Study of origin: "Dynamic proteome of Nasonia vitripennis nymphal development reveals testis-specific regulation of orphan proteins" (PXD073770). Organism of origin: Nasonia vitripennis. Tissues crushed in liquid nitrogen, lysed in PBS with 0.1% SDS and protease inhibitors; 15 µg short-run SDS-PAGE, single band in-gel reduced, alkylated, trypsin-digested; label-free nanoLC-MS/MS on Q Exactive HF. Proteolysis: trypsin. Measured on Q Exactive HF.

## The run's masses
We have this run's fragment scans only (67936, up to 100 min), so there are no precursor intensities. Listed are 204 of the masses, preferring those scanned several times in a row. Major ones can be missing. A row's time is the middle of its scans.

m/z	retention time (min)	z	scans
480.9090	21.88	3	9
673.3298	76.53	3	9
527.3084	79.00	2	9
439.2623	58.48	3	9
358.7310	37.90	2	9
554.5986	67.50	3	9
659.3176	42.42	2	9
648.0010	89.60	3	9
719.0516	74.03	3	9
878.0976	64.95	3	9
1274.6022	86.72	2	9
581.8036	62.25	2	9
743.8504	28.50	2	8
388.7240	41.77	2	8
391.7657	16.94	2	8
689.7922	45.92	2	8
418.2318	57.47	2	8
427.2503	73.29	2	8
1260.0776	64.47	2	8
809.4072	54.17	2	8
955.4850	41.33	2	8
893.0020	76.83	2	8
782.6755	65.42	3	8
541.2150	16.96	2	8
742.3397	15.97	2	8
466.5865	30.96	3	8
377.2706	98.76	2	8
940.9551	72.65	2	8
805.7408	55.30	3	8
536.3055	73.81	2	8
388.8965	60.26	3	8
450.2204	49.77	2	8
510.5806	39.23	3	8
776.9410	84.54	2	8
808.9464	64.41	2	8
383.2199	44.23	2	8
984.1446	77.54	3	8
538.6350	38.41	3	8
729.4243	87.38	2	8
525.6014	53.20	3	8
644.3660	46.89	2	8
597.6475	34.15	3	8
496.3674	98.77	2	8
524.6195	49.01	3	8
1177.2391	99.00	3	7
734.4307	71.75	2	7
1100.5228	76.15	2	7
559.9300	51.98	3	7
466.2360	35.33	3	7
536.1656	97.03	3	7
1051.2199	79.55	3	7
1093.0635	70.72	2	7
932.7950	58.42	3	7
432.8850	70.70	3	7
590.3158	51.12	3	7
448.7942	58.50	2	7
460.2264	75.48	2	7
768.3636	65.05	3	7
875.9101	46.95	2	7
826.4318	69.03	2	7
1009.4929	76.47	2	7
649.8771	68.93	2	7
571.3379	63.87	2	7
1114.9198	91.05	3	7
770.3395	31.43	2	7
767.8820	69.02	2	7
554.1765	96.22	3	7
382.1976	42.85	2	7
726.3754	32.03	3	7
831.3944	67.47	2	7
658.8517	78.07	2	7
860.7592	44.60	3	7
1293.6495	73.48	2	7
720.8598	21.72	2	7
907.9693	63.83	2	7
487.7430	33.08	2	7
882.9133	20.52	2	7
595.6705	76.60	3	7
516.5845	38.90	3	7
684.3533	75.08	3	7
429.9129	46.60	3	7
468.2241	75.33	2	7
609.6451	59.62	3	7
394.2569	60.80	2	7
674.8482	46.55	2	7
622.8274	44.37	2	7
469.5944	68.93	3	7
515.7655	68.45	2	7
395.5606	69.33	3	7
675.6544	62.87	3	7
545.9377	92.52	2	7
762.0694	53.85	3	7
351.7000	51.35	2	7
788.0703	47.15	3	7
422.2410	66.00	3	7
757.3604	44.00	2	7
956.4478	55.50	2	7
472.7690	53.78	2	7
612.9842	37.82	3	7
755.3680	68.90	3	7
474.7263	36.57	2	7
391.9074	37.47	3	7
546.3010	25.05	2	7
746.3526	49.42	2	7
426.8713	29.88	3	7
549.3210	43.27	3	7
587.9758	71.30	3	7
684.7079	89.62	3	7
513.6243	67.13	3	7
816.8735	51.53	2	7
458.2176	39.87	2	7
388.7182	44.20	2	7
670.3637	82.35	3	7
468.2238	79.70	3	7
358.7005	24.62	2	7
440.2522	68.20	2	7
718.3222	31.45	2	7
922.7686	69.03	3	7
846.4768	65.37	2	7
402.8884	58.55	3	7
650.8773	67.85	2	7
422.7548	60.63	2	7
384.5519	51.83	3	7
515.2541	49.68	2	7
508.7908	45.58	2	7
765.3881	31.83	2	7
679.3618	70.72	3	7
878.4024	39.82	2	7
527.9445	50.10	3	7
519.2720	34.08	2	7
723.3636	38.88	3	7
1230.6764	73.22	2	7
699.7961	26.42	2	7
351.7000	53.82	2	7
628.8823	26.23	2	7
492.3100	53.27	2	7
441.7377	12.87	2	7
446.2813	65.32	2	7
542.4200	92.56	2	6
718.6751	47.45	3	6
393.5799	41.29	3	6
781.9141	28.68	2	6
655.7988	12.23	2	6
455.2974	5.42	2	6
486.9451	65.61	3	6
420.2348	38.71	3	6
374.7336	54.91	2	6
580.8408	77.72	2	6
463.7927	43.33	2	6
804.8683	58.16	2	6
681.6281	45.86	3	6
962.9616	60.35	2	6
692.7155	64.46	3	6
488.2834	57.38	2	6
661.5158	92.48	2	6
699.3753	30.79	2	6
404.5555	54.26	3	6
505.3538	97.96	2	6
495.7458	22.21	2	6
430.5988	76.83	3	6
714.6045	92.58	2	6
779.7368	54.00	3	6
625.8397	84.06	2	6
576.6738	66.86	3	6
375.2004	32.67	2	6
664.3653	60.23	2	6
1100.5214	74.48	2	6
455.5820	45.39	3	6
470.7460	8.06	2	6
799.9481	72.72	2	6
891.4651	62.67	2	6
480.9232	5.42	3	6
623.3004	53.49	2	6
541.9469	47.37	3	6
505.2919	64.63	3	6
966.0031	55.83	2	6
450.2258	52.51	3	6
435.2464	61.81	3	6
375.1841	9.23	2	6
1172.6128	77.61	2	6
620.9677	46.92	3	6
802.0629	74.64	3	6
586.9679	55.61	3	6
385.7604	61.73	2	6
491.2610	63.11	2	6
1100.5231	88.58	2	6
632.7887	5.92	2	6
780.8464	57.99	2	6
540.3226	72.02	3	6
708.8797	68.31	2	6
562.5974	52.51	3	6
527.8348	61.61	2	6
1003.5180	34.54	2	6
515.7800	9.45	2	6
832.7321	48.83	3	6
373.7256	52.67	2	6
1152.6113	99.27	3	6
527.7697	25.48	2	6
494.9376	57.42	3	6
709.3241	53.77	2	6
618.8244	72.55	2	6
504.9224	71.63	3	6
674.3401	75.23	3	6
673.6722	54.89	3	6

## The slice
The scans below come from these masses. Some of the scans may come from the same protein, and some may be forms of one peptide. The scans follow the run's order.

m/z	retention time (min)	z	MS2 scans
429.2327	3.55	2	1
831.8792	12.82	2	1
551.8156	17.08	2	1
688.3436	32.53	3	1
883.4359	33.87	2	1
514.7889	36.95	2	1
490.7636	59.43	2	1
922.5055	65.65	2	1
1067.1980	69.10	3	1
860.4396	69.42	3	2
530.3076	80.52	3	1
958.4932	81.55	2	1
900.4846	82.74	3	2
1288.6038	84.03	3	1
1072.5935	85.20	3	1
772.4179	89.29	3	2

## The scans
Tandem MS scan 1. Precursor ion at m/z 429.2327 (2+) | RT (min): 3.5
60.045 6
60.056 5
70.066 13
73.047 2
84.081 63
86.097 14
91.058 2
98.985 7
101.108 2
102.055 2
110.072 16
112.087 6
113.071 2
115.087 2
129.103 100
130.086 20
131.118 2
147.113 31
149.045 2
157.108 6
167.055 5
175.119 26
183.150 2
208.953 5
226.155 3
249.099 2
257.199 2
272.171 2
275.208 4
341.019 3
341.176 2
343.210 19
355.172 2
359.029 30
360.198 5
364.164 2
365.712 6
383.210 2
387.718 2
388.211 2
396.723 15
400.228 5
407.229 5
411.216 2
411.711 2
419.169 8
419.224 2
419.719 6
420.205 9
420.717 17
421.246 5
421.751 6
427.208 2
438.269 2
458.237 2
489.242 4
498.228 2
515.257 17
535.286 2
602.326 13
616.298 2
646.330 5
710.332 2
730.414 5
What each peak is:
| m/z | ion |
|---|---|
| 175.119 | y1 |
| 272.171 | y2 |
| 343.210 | y3 |
| 458.237 | y4 |
| 400.228 | b3 |
| 515.257 | b4 |
| 157.108 | y1-H2O |
| 383.210 | b3-NH3 |
| 498.228 | b4-NH3 |
| 420.717 | precursor-NH3++ |
| 70.066 | P immonium |
| 84.081 | K-NH3 immonium |
| 101.108 | K immonium |
| 112.087 | R-NH3 immonium |
ID: RKDDAPR 98%

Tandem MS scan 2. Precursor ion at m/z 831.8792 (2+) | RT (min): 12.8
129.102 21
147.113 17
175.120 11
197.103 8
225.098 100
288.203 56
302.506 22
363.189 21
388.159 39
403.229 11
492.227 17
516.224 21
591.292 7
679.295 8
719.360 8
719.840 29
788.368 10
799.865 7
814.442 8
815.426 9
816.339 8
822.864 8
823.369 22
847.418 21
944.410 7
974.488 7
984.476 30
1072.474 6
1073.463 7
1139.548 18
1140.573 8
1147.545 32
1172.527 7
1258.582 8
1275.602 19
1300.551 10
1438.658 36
What each peak is:
| m/z | ion |
|---|---|
| 147.113 | y1 |
| 363.189 | y3 |
| 492.227 | y4 |
| 591.292 | y5 |
| 719.360 | y6 |
| 847.418 | y7 |
| 984.476 | y8 |
| 1147.545 | y9 |
| 1275.602 | y10 |
| 1438.658 | y11 |
| 719.840 | y11++ |
| 788.368 | y12++ |
| 225.098 | b2 |
| 388.159 | b3 |
| 516.224 | b4 |
| 679.295 | b5 |
| 816.339 | b6 |
| 944.410 | b7 |
| 1072.474 | b8 |
| 1300.551 | b10 |
| 129.102 | y1-H2O |
| 1258.582 | y10-NH3 |
| 197.103 | a2 |
| 822.864 | precursor-H2O++ |
| 823.369 | precursor-NH3++ |
ID: SHYQYHQQVESEK 99%

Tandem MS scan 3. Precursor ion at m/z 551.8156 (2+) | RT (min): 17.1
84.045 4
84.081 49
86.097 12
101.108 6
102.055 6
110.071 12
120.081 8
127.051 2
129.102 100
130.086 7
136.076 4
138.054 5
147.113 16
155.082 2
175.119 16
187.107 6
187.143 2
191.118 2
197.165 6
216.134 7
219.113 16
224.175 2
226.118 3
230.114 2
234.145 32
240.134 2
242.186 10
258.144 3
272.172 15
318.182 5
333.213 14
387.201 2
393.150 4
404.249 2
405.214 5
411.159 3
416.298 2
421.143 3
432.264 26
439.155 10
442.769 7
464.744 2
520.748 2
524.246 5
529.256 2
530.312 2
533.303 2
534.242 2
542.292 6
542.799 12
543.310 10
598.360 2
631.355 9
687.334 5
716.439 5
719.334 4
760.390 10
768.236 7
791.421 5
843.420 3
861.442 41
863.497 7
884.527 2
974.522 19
What each peak is:
| m/z | ion |
|---|---|
| 175.119 | y1 |
| 530.312 | y4 |
| 631.355 | y5 |
| 760.390 | y6 |
| 861.442 | y7 |
| 974.522 | y8 |
| 242.186 | b2 |
| 843.420 | y7-H2O |
| 224.175 | b2-H2O |
| 101.108 | a1 |
| 542.799 | precursor-H2O++ |
| 543.310 | precursor-NH3++ |
| 84.045 | E-H2O immonium |
| 84.081 | K-NH3 immonium |
| 86.097 | L/I immonium |
| 102.055 | E immonium |
ID: KLTETINQR 99%

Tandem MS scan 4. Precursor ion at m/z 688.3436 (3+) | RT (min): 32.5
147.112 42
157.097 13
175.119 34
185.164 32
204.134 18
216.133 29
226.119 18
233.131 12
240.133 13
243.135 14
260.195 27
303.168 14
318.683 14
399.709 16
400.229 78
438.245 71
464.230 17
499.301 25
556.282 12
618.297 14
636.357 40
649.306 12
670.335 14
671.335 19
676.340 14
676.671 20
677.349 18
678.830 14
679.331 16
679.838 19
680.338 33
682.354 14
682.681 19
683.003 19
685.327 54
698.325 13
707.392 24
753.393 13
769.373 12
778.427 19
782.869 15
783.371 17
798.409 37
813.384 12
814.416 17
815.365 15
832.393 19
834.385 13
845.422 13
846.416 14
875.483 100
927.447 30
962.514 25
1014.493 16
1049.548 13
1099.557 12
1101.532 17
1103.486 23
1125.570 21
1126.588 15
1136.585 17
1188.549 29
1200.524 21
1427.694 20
What each peak is:
| m/z | ion |
|---|---|
| 175.119 | y1 |
| 400.229 | y3 |
| 499.301 | y4 |
| 636.357 | y5 |
| 318.683 | y5++ |
| 707.392 | y6 |
| 778.427 | y7 |
| 875.483 | y8 |
| 438.245 | y8++ |
| 962.514 | y9 |
| 1049.548 | y10 |
| 1136.585 | y11 |
| 556.282 | b5 |
| 685.327 | b6 |
| 798.409 | b7 |
| 399.709 | b7++ |
| 927.447 | b8 |
| 464.230 | b8++ |
| 1014.493 | b9 |
| 1188.549 | b11 |
| 678.830 | b13++ |
| 782.869 | b15++ |
| 226.119 | internal-PQ |
| 240.133 | internal-PAA |
| 243.135 | internal-IE |
| 679.331 | b13++ isotope |
| 679.838 | b13++ 2nd isotope |
| 783.371 | b15++ isotope |
ID: NRGDIELESSSPAAHVPQR 90%

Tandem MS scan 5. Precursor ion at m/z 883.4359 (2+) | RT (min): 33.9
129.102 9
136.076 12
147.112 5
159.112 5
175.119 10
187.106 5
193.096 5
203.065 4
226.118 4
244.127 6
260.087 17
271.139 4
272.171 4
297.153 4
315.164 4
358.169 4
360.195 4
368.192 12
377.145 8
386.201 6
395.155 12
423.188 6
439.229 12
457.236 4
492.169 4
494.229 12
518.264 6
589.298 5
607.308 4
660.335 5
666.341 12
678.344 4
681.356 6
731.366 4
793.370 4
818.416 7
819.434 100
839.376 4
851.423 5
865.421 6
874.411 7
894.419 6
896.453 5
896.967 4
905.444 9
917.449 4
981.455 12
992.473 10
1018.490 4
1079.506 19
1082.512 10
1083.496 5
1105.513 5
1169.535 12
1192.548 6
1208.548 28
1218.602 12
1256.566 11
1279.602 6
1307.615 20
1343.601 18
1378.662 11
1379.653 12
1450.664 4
What each peak is:
| m/z | ion |
|---|---|
| 175.119 | y1 |
| 360.195 | y4 |
| 518.264 | y6 |
| 589.298 | y7 |
| 660.335 | y8 |
| 731.366 | y9 |
| 818.416 | y10 |
| 905.444 | y11 |
| 992.473 | y12 |
| 1079.506 | y13 |
| 1208.548 | y14 |
| 1307.615 | y15 |
| 1378.662 | y16 |
| 187.106 | b2 |
| 244.127 | b3 |
| 315.164 | b4 |
| 386.201 | b5 |
| 457.236 | b6 |
| 226.118 | b3-H2O |
| 297.153 | b4-H2O |
| 368.192 | b5-H2O |
| 439.229 | b6-H2O |
| 159.112 | a2 |
| 271.139 | internal-GAAA |
ID: SVGAAAVESSSSAAASAGGAR as its M+2 isotope 99%

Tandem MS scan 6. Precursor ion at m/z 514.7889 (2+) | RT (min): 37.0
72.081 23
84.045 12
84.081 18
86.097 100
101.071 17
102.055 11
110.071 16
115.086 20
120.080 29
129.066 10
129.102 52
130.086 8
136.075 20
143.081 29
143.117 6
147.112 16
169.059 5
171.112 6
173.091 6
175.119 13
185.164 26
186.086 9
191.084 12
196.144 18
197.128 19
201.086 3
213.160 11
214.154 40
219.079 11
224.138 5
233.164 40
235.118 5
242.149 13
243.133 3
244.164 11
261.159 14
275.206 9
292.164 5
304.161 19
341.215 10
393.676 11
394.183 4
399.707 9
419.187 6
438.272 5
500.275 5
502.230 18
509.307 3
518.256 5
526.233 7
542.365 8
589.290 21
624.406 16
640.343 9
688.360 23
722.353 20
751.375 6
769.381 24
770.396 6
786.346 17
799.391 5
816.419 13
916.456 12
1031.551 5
What each peak is:
| m/z | ion |
|---|---|
| 175.119 | y1 |
| 304.161 | y2 |
| 419.187 | y3 |
| 518.256 | y4 |
| 589.290 | y5 |
| 688.360 | y6 |
| 816.419 | y7 |
| 213.160 | b2 |
| 341.215 | b3 |
| 799.391 | y7-NH3 |
| 399.707 | y7-H2O++ |
| 185.164 | a2 |
| 72.081 | V immonium |
| 84.045 | E-H2O immonium |
| 86.097 | L/I immonium |
| 101.071 | Q immonium |
| 102.055 | E immonium |
ID: VLQVAVDER 99%

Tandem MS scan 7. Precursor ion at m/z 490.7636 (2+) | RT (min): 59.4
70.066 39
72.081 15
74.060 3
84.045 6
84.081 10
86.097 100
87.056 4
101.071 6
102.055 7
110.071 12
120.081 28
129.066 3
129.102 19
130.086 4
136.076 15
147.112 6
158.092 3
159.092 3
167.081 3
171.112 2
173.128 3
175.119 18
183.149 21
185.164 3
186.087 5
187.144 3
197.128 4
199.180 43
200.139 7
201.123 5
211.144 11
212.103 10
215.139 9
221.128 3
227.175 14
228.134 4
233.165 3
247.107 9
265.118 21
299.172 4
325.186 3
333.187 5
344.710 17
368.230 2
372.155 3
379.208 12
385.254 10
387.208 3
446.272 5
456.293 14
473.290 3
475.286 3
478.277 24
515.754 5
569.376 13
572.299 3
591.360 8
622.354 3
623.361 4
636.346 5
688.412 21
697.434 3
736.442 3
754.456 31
What each peak is:
| m/z | ion |
|---|---|
| 175.119 | y1 |
| 379.208 | y3 |
| 478.277 | y4 |
| 591.360 | y5 |
| 688.412 | y6 |
| 344.710 | y6++ |
| 158.092 | y1-NH3 |
| 372.155 | b3-H2O |
| 102.055 | a1 |
| 265.118 | a2 |
| 183.149 | internal-PI-CO |
| 211.144 | internal-PI |
| 70.066 | P immonium |
| 72.081 | V immonium |
| 84.045 | E-H2O immonium |
| 86.097 | L/I immonium |
| 120.081 | F immonium |
| 136.076 | Y immonium |
ID: EYPIVGFR 99%
Probable second peptide in the scan: LLGQLAPLR/2 at m/z 490.82, with b2 227.175, y3 385.254, y4 456.293, y5 569.376, y6 697.434, y7 754.456

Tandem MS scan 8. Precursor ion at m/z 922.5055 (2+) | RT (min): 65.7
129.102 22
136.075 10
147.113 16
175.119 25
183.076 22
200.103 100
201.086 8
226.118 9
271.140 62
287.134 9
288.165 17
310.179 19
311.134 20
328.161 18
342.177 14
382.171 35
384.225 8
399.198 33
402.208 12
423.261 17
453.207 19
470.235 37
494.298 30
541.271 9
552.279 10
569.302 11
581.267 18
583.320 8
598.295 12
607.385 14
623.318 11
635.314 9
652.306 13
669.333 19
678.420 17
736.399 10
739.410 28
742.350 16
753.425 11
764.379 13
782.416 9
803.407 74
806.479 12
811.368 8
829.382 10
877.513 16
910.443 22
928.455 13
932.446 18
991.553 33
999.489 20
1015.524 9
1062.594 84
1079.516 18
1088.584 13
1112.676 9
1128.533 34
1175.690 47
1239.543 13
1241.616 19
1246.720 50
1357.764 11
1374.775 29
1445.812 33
What each peak is:
| m/z | ion |
|---|---|
| 147.113 | y1 |
| 310.179 | y2 |
| 423.261 | y3 |
| 494.298 | y4 |
| 607.385 | y5 |
| 678.420 | y6 |
| 806.479 | y7 |
| 877.513 | y8 |
| 991.553 | y9 |
| 1062.594 | y10 |
| 1175.690 | y11 |
| 1246.720 | y12 |
| 1374.775 | y13 |
| 1445.812 | y14 |
| 200.103 | b2 |
| 271.140 | b3 |
| 399.198 | b4 |
| 470.235 | b5 |
| 598.295 | b6 |
| 669.333 | b7 |
| 782.416 | b8 |
| 129.102 | y1-H2O |
| 183.076 | b2-NH3 |
| 382.171 | b4-NH3 |
| 453.207 | b5-NH3 |
| 581.267 | b6-NH3 |
| 652.306 | b7-NH3 |
| 328.161 | internal-QAQ |
| 384.225 | internal-AQAI |
| 136.075 | Y immonium |
ID: AQAQAQAIANAQALALYK 99%
Probable second peptide in the scan: AYHEQLSVAEITNAC[Carbamidomethyl]FEPANQM[Oxidation]VK/3 at m/z 922.77, with b6 742.350, y7 803.407, b7 829.382, b8 928.455, y8 932.446, b9 999.489, y9 1079.516, b10 1128.533, y10 1239.543, b11 1241.616

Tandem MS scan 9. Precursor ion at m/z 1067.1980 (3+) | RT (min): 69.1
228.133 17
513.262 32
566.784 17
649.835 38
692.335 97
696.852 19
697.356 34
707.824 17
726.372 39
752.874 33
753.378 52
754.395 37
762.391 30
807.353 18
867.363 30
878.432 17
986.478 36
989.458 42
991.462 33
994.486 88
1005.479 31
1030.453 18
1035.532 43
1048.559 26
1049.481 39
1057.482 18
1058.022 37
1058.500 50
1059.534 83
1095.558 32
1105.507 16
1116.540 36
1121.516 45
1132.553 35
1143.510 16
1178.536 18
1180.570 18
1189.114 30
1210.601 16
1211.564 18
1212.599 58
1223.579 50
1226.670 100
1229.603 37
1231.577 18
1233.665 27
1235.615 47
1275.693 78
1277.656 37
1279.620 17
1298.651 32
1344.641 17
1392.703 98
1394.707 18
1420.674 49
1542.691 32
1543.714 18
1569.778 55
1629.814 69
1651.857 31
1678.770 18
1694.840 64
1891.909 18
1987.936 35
What each peak is:
| m/z | ion |
|---|---|
| 1095.558 | y9 |
| 1392.703 | y12 |
| 696.852 | y12++ |
| 1987.936 | y19 |
| 994.486 | y19++ |
| 1058.500 | y20++ |
| 1223.579 | y23++ |
| 1543.714 | y30++ |
| 513.262 | b6 |
| 754.395 | b8 |
| 1212.599 | b12 |
| 1277.656 | y11-H2O |
ID: LAGAEALQSGWQPAAANGNPEAAEQLEQLHK 60%

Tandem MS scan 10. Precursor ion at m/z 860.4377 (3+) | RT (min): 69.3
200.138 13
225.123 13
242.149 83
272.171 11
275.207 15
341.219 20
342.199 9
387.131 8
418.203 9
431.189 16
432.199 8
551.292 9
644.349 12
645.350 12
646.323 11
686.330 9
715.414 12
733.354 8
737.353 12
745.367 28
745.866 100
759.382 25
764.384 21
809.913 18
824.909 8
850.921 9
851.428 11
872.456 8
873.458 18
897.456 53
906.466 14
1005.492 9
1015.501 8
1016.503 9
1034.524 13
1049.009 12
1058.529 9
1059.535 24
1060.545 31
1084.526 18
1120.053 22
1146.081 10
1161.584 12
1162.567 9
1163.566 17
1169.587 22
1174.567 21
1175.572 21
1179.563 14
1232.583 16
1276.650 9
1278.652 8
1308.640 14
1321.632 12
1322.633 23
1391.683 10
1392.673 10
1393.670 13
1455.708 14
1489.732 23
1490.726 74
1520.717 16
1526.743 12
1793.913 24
What each peak is:
| m/z | ion |
|---|---|
| 275.207 | y2 |
| 1161.584 | y9 |
| 1308.640 | y10 |
| 1455.708 | y11 |
| 1526.743 | y12 |
| 1793.913 | y15 |
| 897.456 | y15++ |
| 1005.492 | y17++ |
| 1049.009 | y18++ |
| 1084.526 | y19++ |
| 1120.053 | y20++ |
| 1169.587 | y21++ |
| 242.149 | b2 |
| 341.219 | b3 |
| 225.123 | b2-NH3 |
ID: LQVAASSEPGLAFFTSYKEYDKK 99%

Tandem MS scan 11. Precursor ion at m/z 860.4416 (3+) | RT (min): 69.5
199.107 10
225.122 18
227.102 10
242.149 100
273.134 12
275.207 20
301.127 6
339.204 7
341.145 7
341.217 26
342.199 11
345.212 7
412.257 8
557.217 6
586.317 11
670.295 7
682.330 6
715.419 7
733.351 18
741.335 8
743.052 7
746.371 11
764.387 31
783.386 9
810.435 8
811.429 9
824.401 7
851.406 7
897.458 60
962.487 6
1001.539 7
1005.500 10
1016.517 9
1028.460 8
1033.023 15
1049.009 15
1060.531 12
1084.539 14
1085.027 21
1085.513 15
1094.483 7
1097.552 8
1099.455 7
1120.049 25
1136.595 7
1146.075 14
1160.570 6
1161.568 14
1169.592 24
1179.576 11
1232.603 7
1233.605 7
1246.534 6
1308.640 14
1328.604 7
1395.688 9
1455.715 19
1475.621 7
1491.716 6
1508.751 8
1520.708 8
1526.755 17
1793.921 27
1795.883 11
The same precursor as scan 10 and at about the same time. The peaks in common include that scan's y12, y15, y15++, y17++, y18++, y19++, y20++ and y21++.
What each peak is:
| m/z | ion |
|---|---|
| 275.207 | y2 |
| 682.330 | y5 |
| 810.435 | y6 |
| 1060.531 | y8 |
| 1161.568 | y9 |
| 1308.640 | y10 |
| 1455.715 | y11 |
| 1526.755 | y12 |
| 1793.921 | y15 |
| 897.458 | y15++ |
| 1005.500 | y17++ |
| 1049.009 | y18++ |
| 1084.539 | y19++ |
| 1120.049 | y20++ |
| 1169.592 | y21++ |
| 1233.605 | y22++ |
| 242.149 | b2 |
| 341.217 | b3 |
| 412.257 | b4 |
| 1508.751 | y12-H2O |
| 811.429 | y13-H2O++ |
| 1160.570 | y21-H2O++ |
| 225.122 | b2-NH3 |
| 199.107 | internal-EP-CO |
| 227.102 | internal-EP |
| 339.204 | internal-PGLA |
ID: LQVAASSEPGLAFFTSYKEYDKK 99%

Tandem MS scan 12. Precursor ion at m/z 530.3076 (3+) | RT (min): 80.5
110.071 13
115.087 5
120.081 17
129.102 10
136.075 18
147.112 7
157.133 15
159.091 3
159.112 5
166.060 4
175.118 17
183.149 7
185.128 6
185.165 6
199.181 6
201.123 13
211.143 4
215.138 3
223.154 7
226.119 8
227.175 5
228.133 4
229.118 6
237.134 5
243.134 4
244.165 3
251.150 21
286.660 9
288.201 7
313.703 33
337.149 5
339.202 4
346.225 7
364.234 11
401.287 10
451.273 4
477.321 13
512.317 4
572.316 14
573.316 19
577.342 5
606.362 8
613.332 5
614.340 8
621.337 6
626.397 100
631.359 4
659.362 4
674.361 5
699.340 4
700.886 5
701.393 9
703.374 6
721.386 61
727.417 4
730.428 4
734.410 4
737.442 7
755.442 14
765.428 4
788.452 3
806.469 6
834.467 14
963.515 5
What each peak is:
| m/z | ion |
|---|---|
| 175.118 | y1 |
| 288.201 | y2 |
| 401.287 | y3 |
| 626.397 | y5 |
| 313.703 | y5++ |
| 755.442 | y6 |
| 251.150 | b2 |
| 364.234 | b3 |
| 477.321 | b4 |
| 606.362 | b5 |
| 721.386 | b6 |
| 834.467 | b7 |
| 963.515 | b8 |
| 512.317 | y4-NH3 |
| 346.225 | b3-H2O |
| 703.374 | b6-H2O |
| 223.154 | a2 |
| 199.181 | internal-LL-CO |
| 201.123 | internal-DI-CO |
| 215.138 | internal-IE-CO |
| 226.119 | internal-PQ |
| 227.175 | internal-LL |
| 229.118 | internal-DI |
| 243.134 | internal-IE |
| 339.202 | internal-PQL |
| 110.071 | H immonium |
ID: HLLIEDIEPQLLR 99%

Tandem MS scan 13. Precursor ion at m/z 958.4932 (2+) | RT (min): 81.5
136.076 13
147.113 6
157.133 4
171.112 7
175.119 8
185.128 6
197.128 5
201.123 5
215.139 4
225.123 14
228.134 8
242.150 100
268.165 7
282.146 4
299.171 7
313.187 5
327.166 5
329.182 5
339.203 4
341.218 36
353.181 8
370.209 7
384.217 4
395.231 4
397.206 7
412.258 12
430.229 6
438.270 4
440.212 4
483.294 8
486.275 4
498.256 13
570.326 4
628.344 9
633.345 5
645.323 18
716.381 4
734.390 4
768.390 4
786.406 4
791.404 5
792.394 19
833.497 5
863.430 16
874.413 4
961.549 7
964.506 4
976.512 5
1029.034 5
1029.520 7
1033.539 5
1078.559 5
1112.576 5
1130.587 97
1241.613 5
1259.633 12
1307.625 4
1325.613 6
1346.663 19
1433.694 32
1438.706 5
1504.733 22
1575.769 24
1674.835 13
Compared with scan 10, this peptide measures about 663.32 Da lighter. Recurring here: scan 10's b2 and b3. Moved by the same mass: that scan's y9 to 498.256 (y4 here), y10 to 645.323 (y5 here), y11 to 792.394 (y6 here), y12 to 863.430 (y7 here), y15 to 1130.587 (y10 here).
What each peak is:
| m/z | ion |
|---|---|
| 147.113 | y1 |
| 397.206 | y3 |
| 498.256 | y4 |
| 645.323 | y5 |
| 792.394 | y6 |
| 863.430 | y7 |
| 976.512 | y8 |
| 1033.539 | y9 |
| 1130.587 | y10 |
| 1259.633 | y11 |
| 1346.663 | y12 |
| 1433.694 | y13 |
| 1504.733 | y14 |
| 1575.769 | y15 |
| 1674.835 | y16 |
| 242.150 | b2 |
| 341.218 | b3 |
| 412.258 | b4 |
| 483.294 | b5 |
| 570.326 | b6 |
| 786.406 | b8 |
| 1112.576 | y10-H2O |
| 1241.613 | y11-H2O |
| 225.123 | b2-NH3 |
| 395.231 | b4-NH3 |
| 768.390 | b8-H2O |
| 157.133 | internal-LA-CO |
| 171.112 | internal-VA |
| 185.128 | internal-LA |
| 228.134 | internal-QV |
| 268.165 | internal-PGL |
| 299.171 | internal-QVA |
| 329.182 | internal-VAAS |
| 339.203 | internal-PGLA |
| 370.209 | internal-QVAA |
| 486.275 | internal-PGLAF |
| 136.076 | Y immonium |
ID: LQVAASSEPGLAFFTSYK 99%

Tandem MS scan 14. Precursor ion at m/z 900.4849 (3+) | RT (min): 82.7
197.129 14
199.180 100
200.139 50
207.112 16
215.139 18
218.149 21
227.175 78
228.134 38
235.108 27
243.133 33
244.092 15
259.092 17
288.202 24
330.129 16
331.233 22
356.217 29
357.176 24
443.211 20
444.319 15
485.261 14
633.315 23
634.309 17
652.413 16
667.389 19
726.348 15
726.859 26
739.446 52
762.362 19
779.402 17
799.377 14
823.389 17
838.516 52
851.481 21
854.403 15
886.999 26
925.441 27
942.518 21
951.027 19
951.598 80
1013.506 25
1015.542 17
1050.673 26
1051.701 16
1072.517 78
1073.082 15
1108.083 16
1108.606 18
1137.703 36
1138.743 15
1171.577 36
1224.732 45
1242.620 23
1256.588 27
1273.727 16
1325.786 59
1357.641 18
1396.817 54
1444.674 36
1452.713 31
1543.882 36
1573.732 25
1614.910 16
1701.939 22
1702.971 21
What each peak is:
| m/z | ion |
|---|---|
| 218.149 | y2 |
| 331.233 | y3 |
| 444.319 | y4 |
| 652.413 | y6 |
| 739.446 | y7 |
| 838.516 | y8 |
| 951.598 | y9 |
| 1050.673 | y10 |
| 1137.703 | y11 |
| 1224.732 | y12 |
| 1325.786 | y13 |
| 1396.817 | y14 |
| 1543.882 | y15 |
| 1614.910 | y16 |
| 1701.939 | y17 |
| 851.481 | y17++ |
| 886.999 | y18++ |
| 951.027 | y19++ |
| 1015.542 | y20++ |
| 1108.083 | y22++ |
| 227.175 | b2 |
| 356.217 | b3 |
| 485.261 | b4 |
| 799.377 | b7 |
| 200.139 | y2-H2O |
| 942.518 | y19-NH3++ |
| 1357.641 | b13-NH3 |
| 199.180 | a2 |
| 215.139 | internal-LE-CO |
| 243.133 | internal-LE |
| 244.092 | internal-NE |
| 259.092 | internal-EE |
| 330.129 | internal-EEA |
| 443.211 | internal-LEEA |
ID: LLEEANEQASAFATSSVIVSHALLAK 90%
Probable second peptide in the scan: NLESDAVFAQMADYVK/2 at m/z 900.93, with b2 228.134, b3 357.176, y6 726.348, y7 854.403, y8 925.441, y9 1072.517, y10 1171.577, y11 1242.620, y13 1444.674

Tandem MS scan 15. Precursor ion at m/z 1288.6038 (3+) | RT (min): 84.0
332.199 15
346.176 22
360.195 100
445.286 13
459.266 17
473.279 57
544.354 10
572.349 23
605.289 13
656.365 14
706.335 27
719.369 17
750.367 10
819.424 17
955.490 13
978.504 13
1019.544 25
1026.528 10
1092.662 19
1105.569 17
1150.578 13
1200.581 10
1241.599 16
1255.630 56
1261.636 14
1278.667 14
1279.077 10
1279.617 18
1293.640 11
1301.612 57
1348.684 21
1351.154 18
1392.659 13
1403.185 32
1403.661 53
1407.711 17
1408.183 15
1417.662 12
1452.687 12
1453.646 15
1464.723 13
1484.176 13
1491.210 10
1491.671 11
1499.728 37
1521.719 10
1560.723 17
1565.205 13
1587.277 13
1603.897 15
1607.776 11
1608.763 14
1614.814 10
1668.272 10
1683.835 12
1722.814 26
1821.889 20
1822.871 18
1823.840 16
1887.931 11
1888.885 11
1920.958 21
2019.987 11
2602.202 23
What each peak is:
| m/z | ion |
|---|---|
| 719.369 | y7 |
| 955.490 | y9 |
| 1026.528 | y10 |
| 1499.728 | y14 |
| 750.367 | y14++ |
| 1417.662 | y26++ |
| 1560.723 | y30++ |
| 1668.272 | y32++ |
| 346.176 | b3-H2O |
ID: YTVYNTGSAAALEVEITDN[Deamidated]SFDPDNFAHVSGELSAR as its M+2 isotope 50% or YTVYN[Deamidated]TGSAAALEVEITDNSFDPDNFAHVSGELSAR as its M+2 isotope 10%

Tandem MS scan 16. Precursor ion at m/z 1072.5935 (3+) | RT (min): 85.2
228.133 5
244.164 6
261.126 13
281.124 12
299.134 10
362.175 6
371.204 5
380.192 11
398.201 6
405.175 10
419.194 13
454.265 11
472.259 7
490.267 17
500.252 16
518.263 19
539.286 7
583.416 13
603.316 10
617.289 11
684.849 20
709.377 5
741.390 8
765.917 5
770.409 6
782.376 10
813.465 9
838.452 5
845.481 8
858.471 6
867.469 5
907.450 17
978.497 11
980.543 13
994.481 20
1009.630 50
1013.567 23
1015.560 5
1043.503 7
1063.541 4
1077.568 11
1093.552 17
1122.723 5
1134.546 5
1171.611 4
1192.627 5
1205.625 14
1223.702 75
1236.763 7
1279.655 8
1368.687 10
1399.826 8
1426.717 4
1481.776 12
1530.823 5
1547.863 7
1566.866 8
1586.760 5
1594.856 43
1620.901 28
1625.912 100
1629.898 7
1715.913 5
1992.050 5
What each peak is:
| m/z | ion |
|---|---|
| 244.164 | y2 |
| 845.481 | y7 |
| 1013.567 | y9 |
| 1223.702 | y11 |
| 1620.901 | y15 |
| 371.204 | b3 |
| 782.376 | b7 |
| 978.497 | b9 |
| 1077.568 | b10 |
| 539.286 | b10++ |
| 1205.625 | b11 |
| 603.316 | b11++ |
| 1368.687 | b12 |
| 684.849 | b12++ |
| 1481.776 | b13 |
| 741.390 | b13++ |
| 1594.856 | b14 |
| 1992.050 | b18 |
| 1566.866 | a14 |
| 281.124 | internal-PNS-H2O |
| 299.134 | internal-PNS |
| 398.201 | internal-PNSV |
| 490.267 | internal-VVQY |
ID: RVDPENAPVVQYLLPNSVPLPAPEVYLPK as its M+1 isotope 90%

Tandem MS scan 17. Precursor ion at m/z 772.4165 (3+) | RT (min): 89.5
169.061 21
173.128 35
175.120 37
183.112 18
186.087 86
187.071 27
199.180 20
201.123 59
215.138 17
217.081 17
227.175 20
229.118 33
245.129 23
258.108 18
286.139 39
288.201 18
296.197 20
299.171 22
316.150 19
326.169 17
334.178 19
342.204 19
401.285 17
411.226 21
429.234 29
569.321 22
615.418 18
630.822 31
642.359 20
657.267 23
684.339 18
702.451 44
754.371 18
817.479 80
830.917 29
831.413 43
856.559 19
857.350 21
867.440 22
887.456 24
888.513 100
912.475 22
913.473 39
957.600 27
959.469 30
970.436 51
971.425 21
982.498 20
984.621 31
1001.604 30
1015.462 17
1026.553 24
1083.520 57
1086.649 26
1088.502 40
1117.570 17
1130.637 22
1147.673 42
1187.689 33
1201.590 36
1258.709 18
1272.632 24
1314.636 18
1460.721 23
What each peak is:
| m/z | ion |
|---|---|
| 175.120 | y1 |
| 288.201 | y2 |
| 569.321 | y5 |
| 684.339 | y6 |
| 831.413 | y7 |
| 959.469 | y8 |
| 1088.502 | y9 |
| 1201.590 | y10 |
| 1272.632 | y11 |
| 1460.721 | y13 |
| 830.917 | y15++ |
| 887.456 | y16++ |
| 201.123 | b2 |
| 429.234 | b4 |
| 183.112 | b2-H2O |
| 296.197 | b3-H2O |
| 411.226 | b4-H2O |
| 173.128 | a2 |
| 316.150 | internal-SLD |
| 342.204 | internal-LDL |
ID: LSLDLLSLSTALEQFDSHGLR 99%

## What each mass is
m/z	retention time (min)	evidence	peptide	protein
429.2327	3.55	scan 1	RKDDAPR	Translocon-associated protein subunit beta (A0A7M7LJ56)
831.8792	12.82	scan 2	SHYQYHQQVESEK	Uncharacterized protein (A0A7M7Q7Y4)
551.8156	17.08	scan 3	KLTETINQR	Protein detached (A0A7M7Q8D5)
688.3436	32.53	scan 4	NRGDIELESSSPAAHVPQR	Protein detached (A0A7M7Q8D5)
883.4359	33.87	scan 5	SVGAAAVESSSSAAASAGGAR as its M+2 isotope	Protein detached (A0A7M7Q8D5)
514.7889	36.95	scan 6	VLQVAVDER	Protein detached (A0A7M7Q8D5)
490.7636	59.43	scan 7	EYPIVGFR	Protein detached (A0A7M7Q8D5)
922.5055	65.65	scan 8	AQAQAQAIANAQALALYK	Uncharacterized protein (A0A7M7Q7Y4)
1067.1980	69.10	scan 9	LAGAEALQSGWQPAAANGNPEAAEQLEQLHK (uncertain)	Protein detached (A0A7M7Q8D5), if the peptide is right
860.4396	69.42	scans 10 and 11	LQVAASSEPGLAFFTSYKEYDKK	Translocon-associated protein subunit beta (A0A7M7LJ56)
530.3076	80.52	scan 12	HLLIEDIEPQLLR	Uncharacterized protein (A0A7M7Q7Y4)
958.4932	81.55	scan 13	LQVAASSEPGLAFFTSYK	Translocon-associated protein subunit beta (A0A7M7LJ56)
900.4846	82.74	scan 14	LLEEANEQASAFATSSVIVSHALLAK	Protein detached (A0A7M7Q8D5)
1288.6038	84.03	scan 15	YTVYNTGSAAALEVEITDN[Deamidated]SFDPDNFAHVSGELSAR as its M+2 isotope (only a guess)	Translocon-associated protein subunit beta (A0A7M7LJ56), if the peptide is right
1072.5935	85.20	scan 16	RVDPENAPVVQYLLPNSVPLPAPEVYLPK as its M+1 isotope	Uncharacterized protein (A0A7M7Q7Y4)
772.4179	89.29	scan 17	LSLDLLSLSTALEQFDSHGLR	Protein detached (A0A7M7Q8D5)

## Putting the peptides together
- Scans 1, 10, 11 and 13: 3 peptides of Translocon-associated protein subunit beta (100117024, A0A7M7LJ56). These scans cover residues 120-149 of its 192 residues. Scan 15 may belong here too.
- Scans 2, 8, 12 and 16: 4 peptides of Uncharacterized protein (A0A7M7Q7Y4). These scans cover residues 390-407, 432-460, 486-498 and 545-557 of its 569 residues.
- Scans 3, 4, 5, 6, 7, 14 and 17: 7 peptides of Protein detached (A0A7M7Q8D5). These scans cover residues 2834-2852, 2857-2877, 3087-3095, 3425-3450, 3460-3468, 3554-3574 and 3755-3762 of its 4131 residues. Scan 9 may belong here too.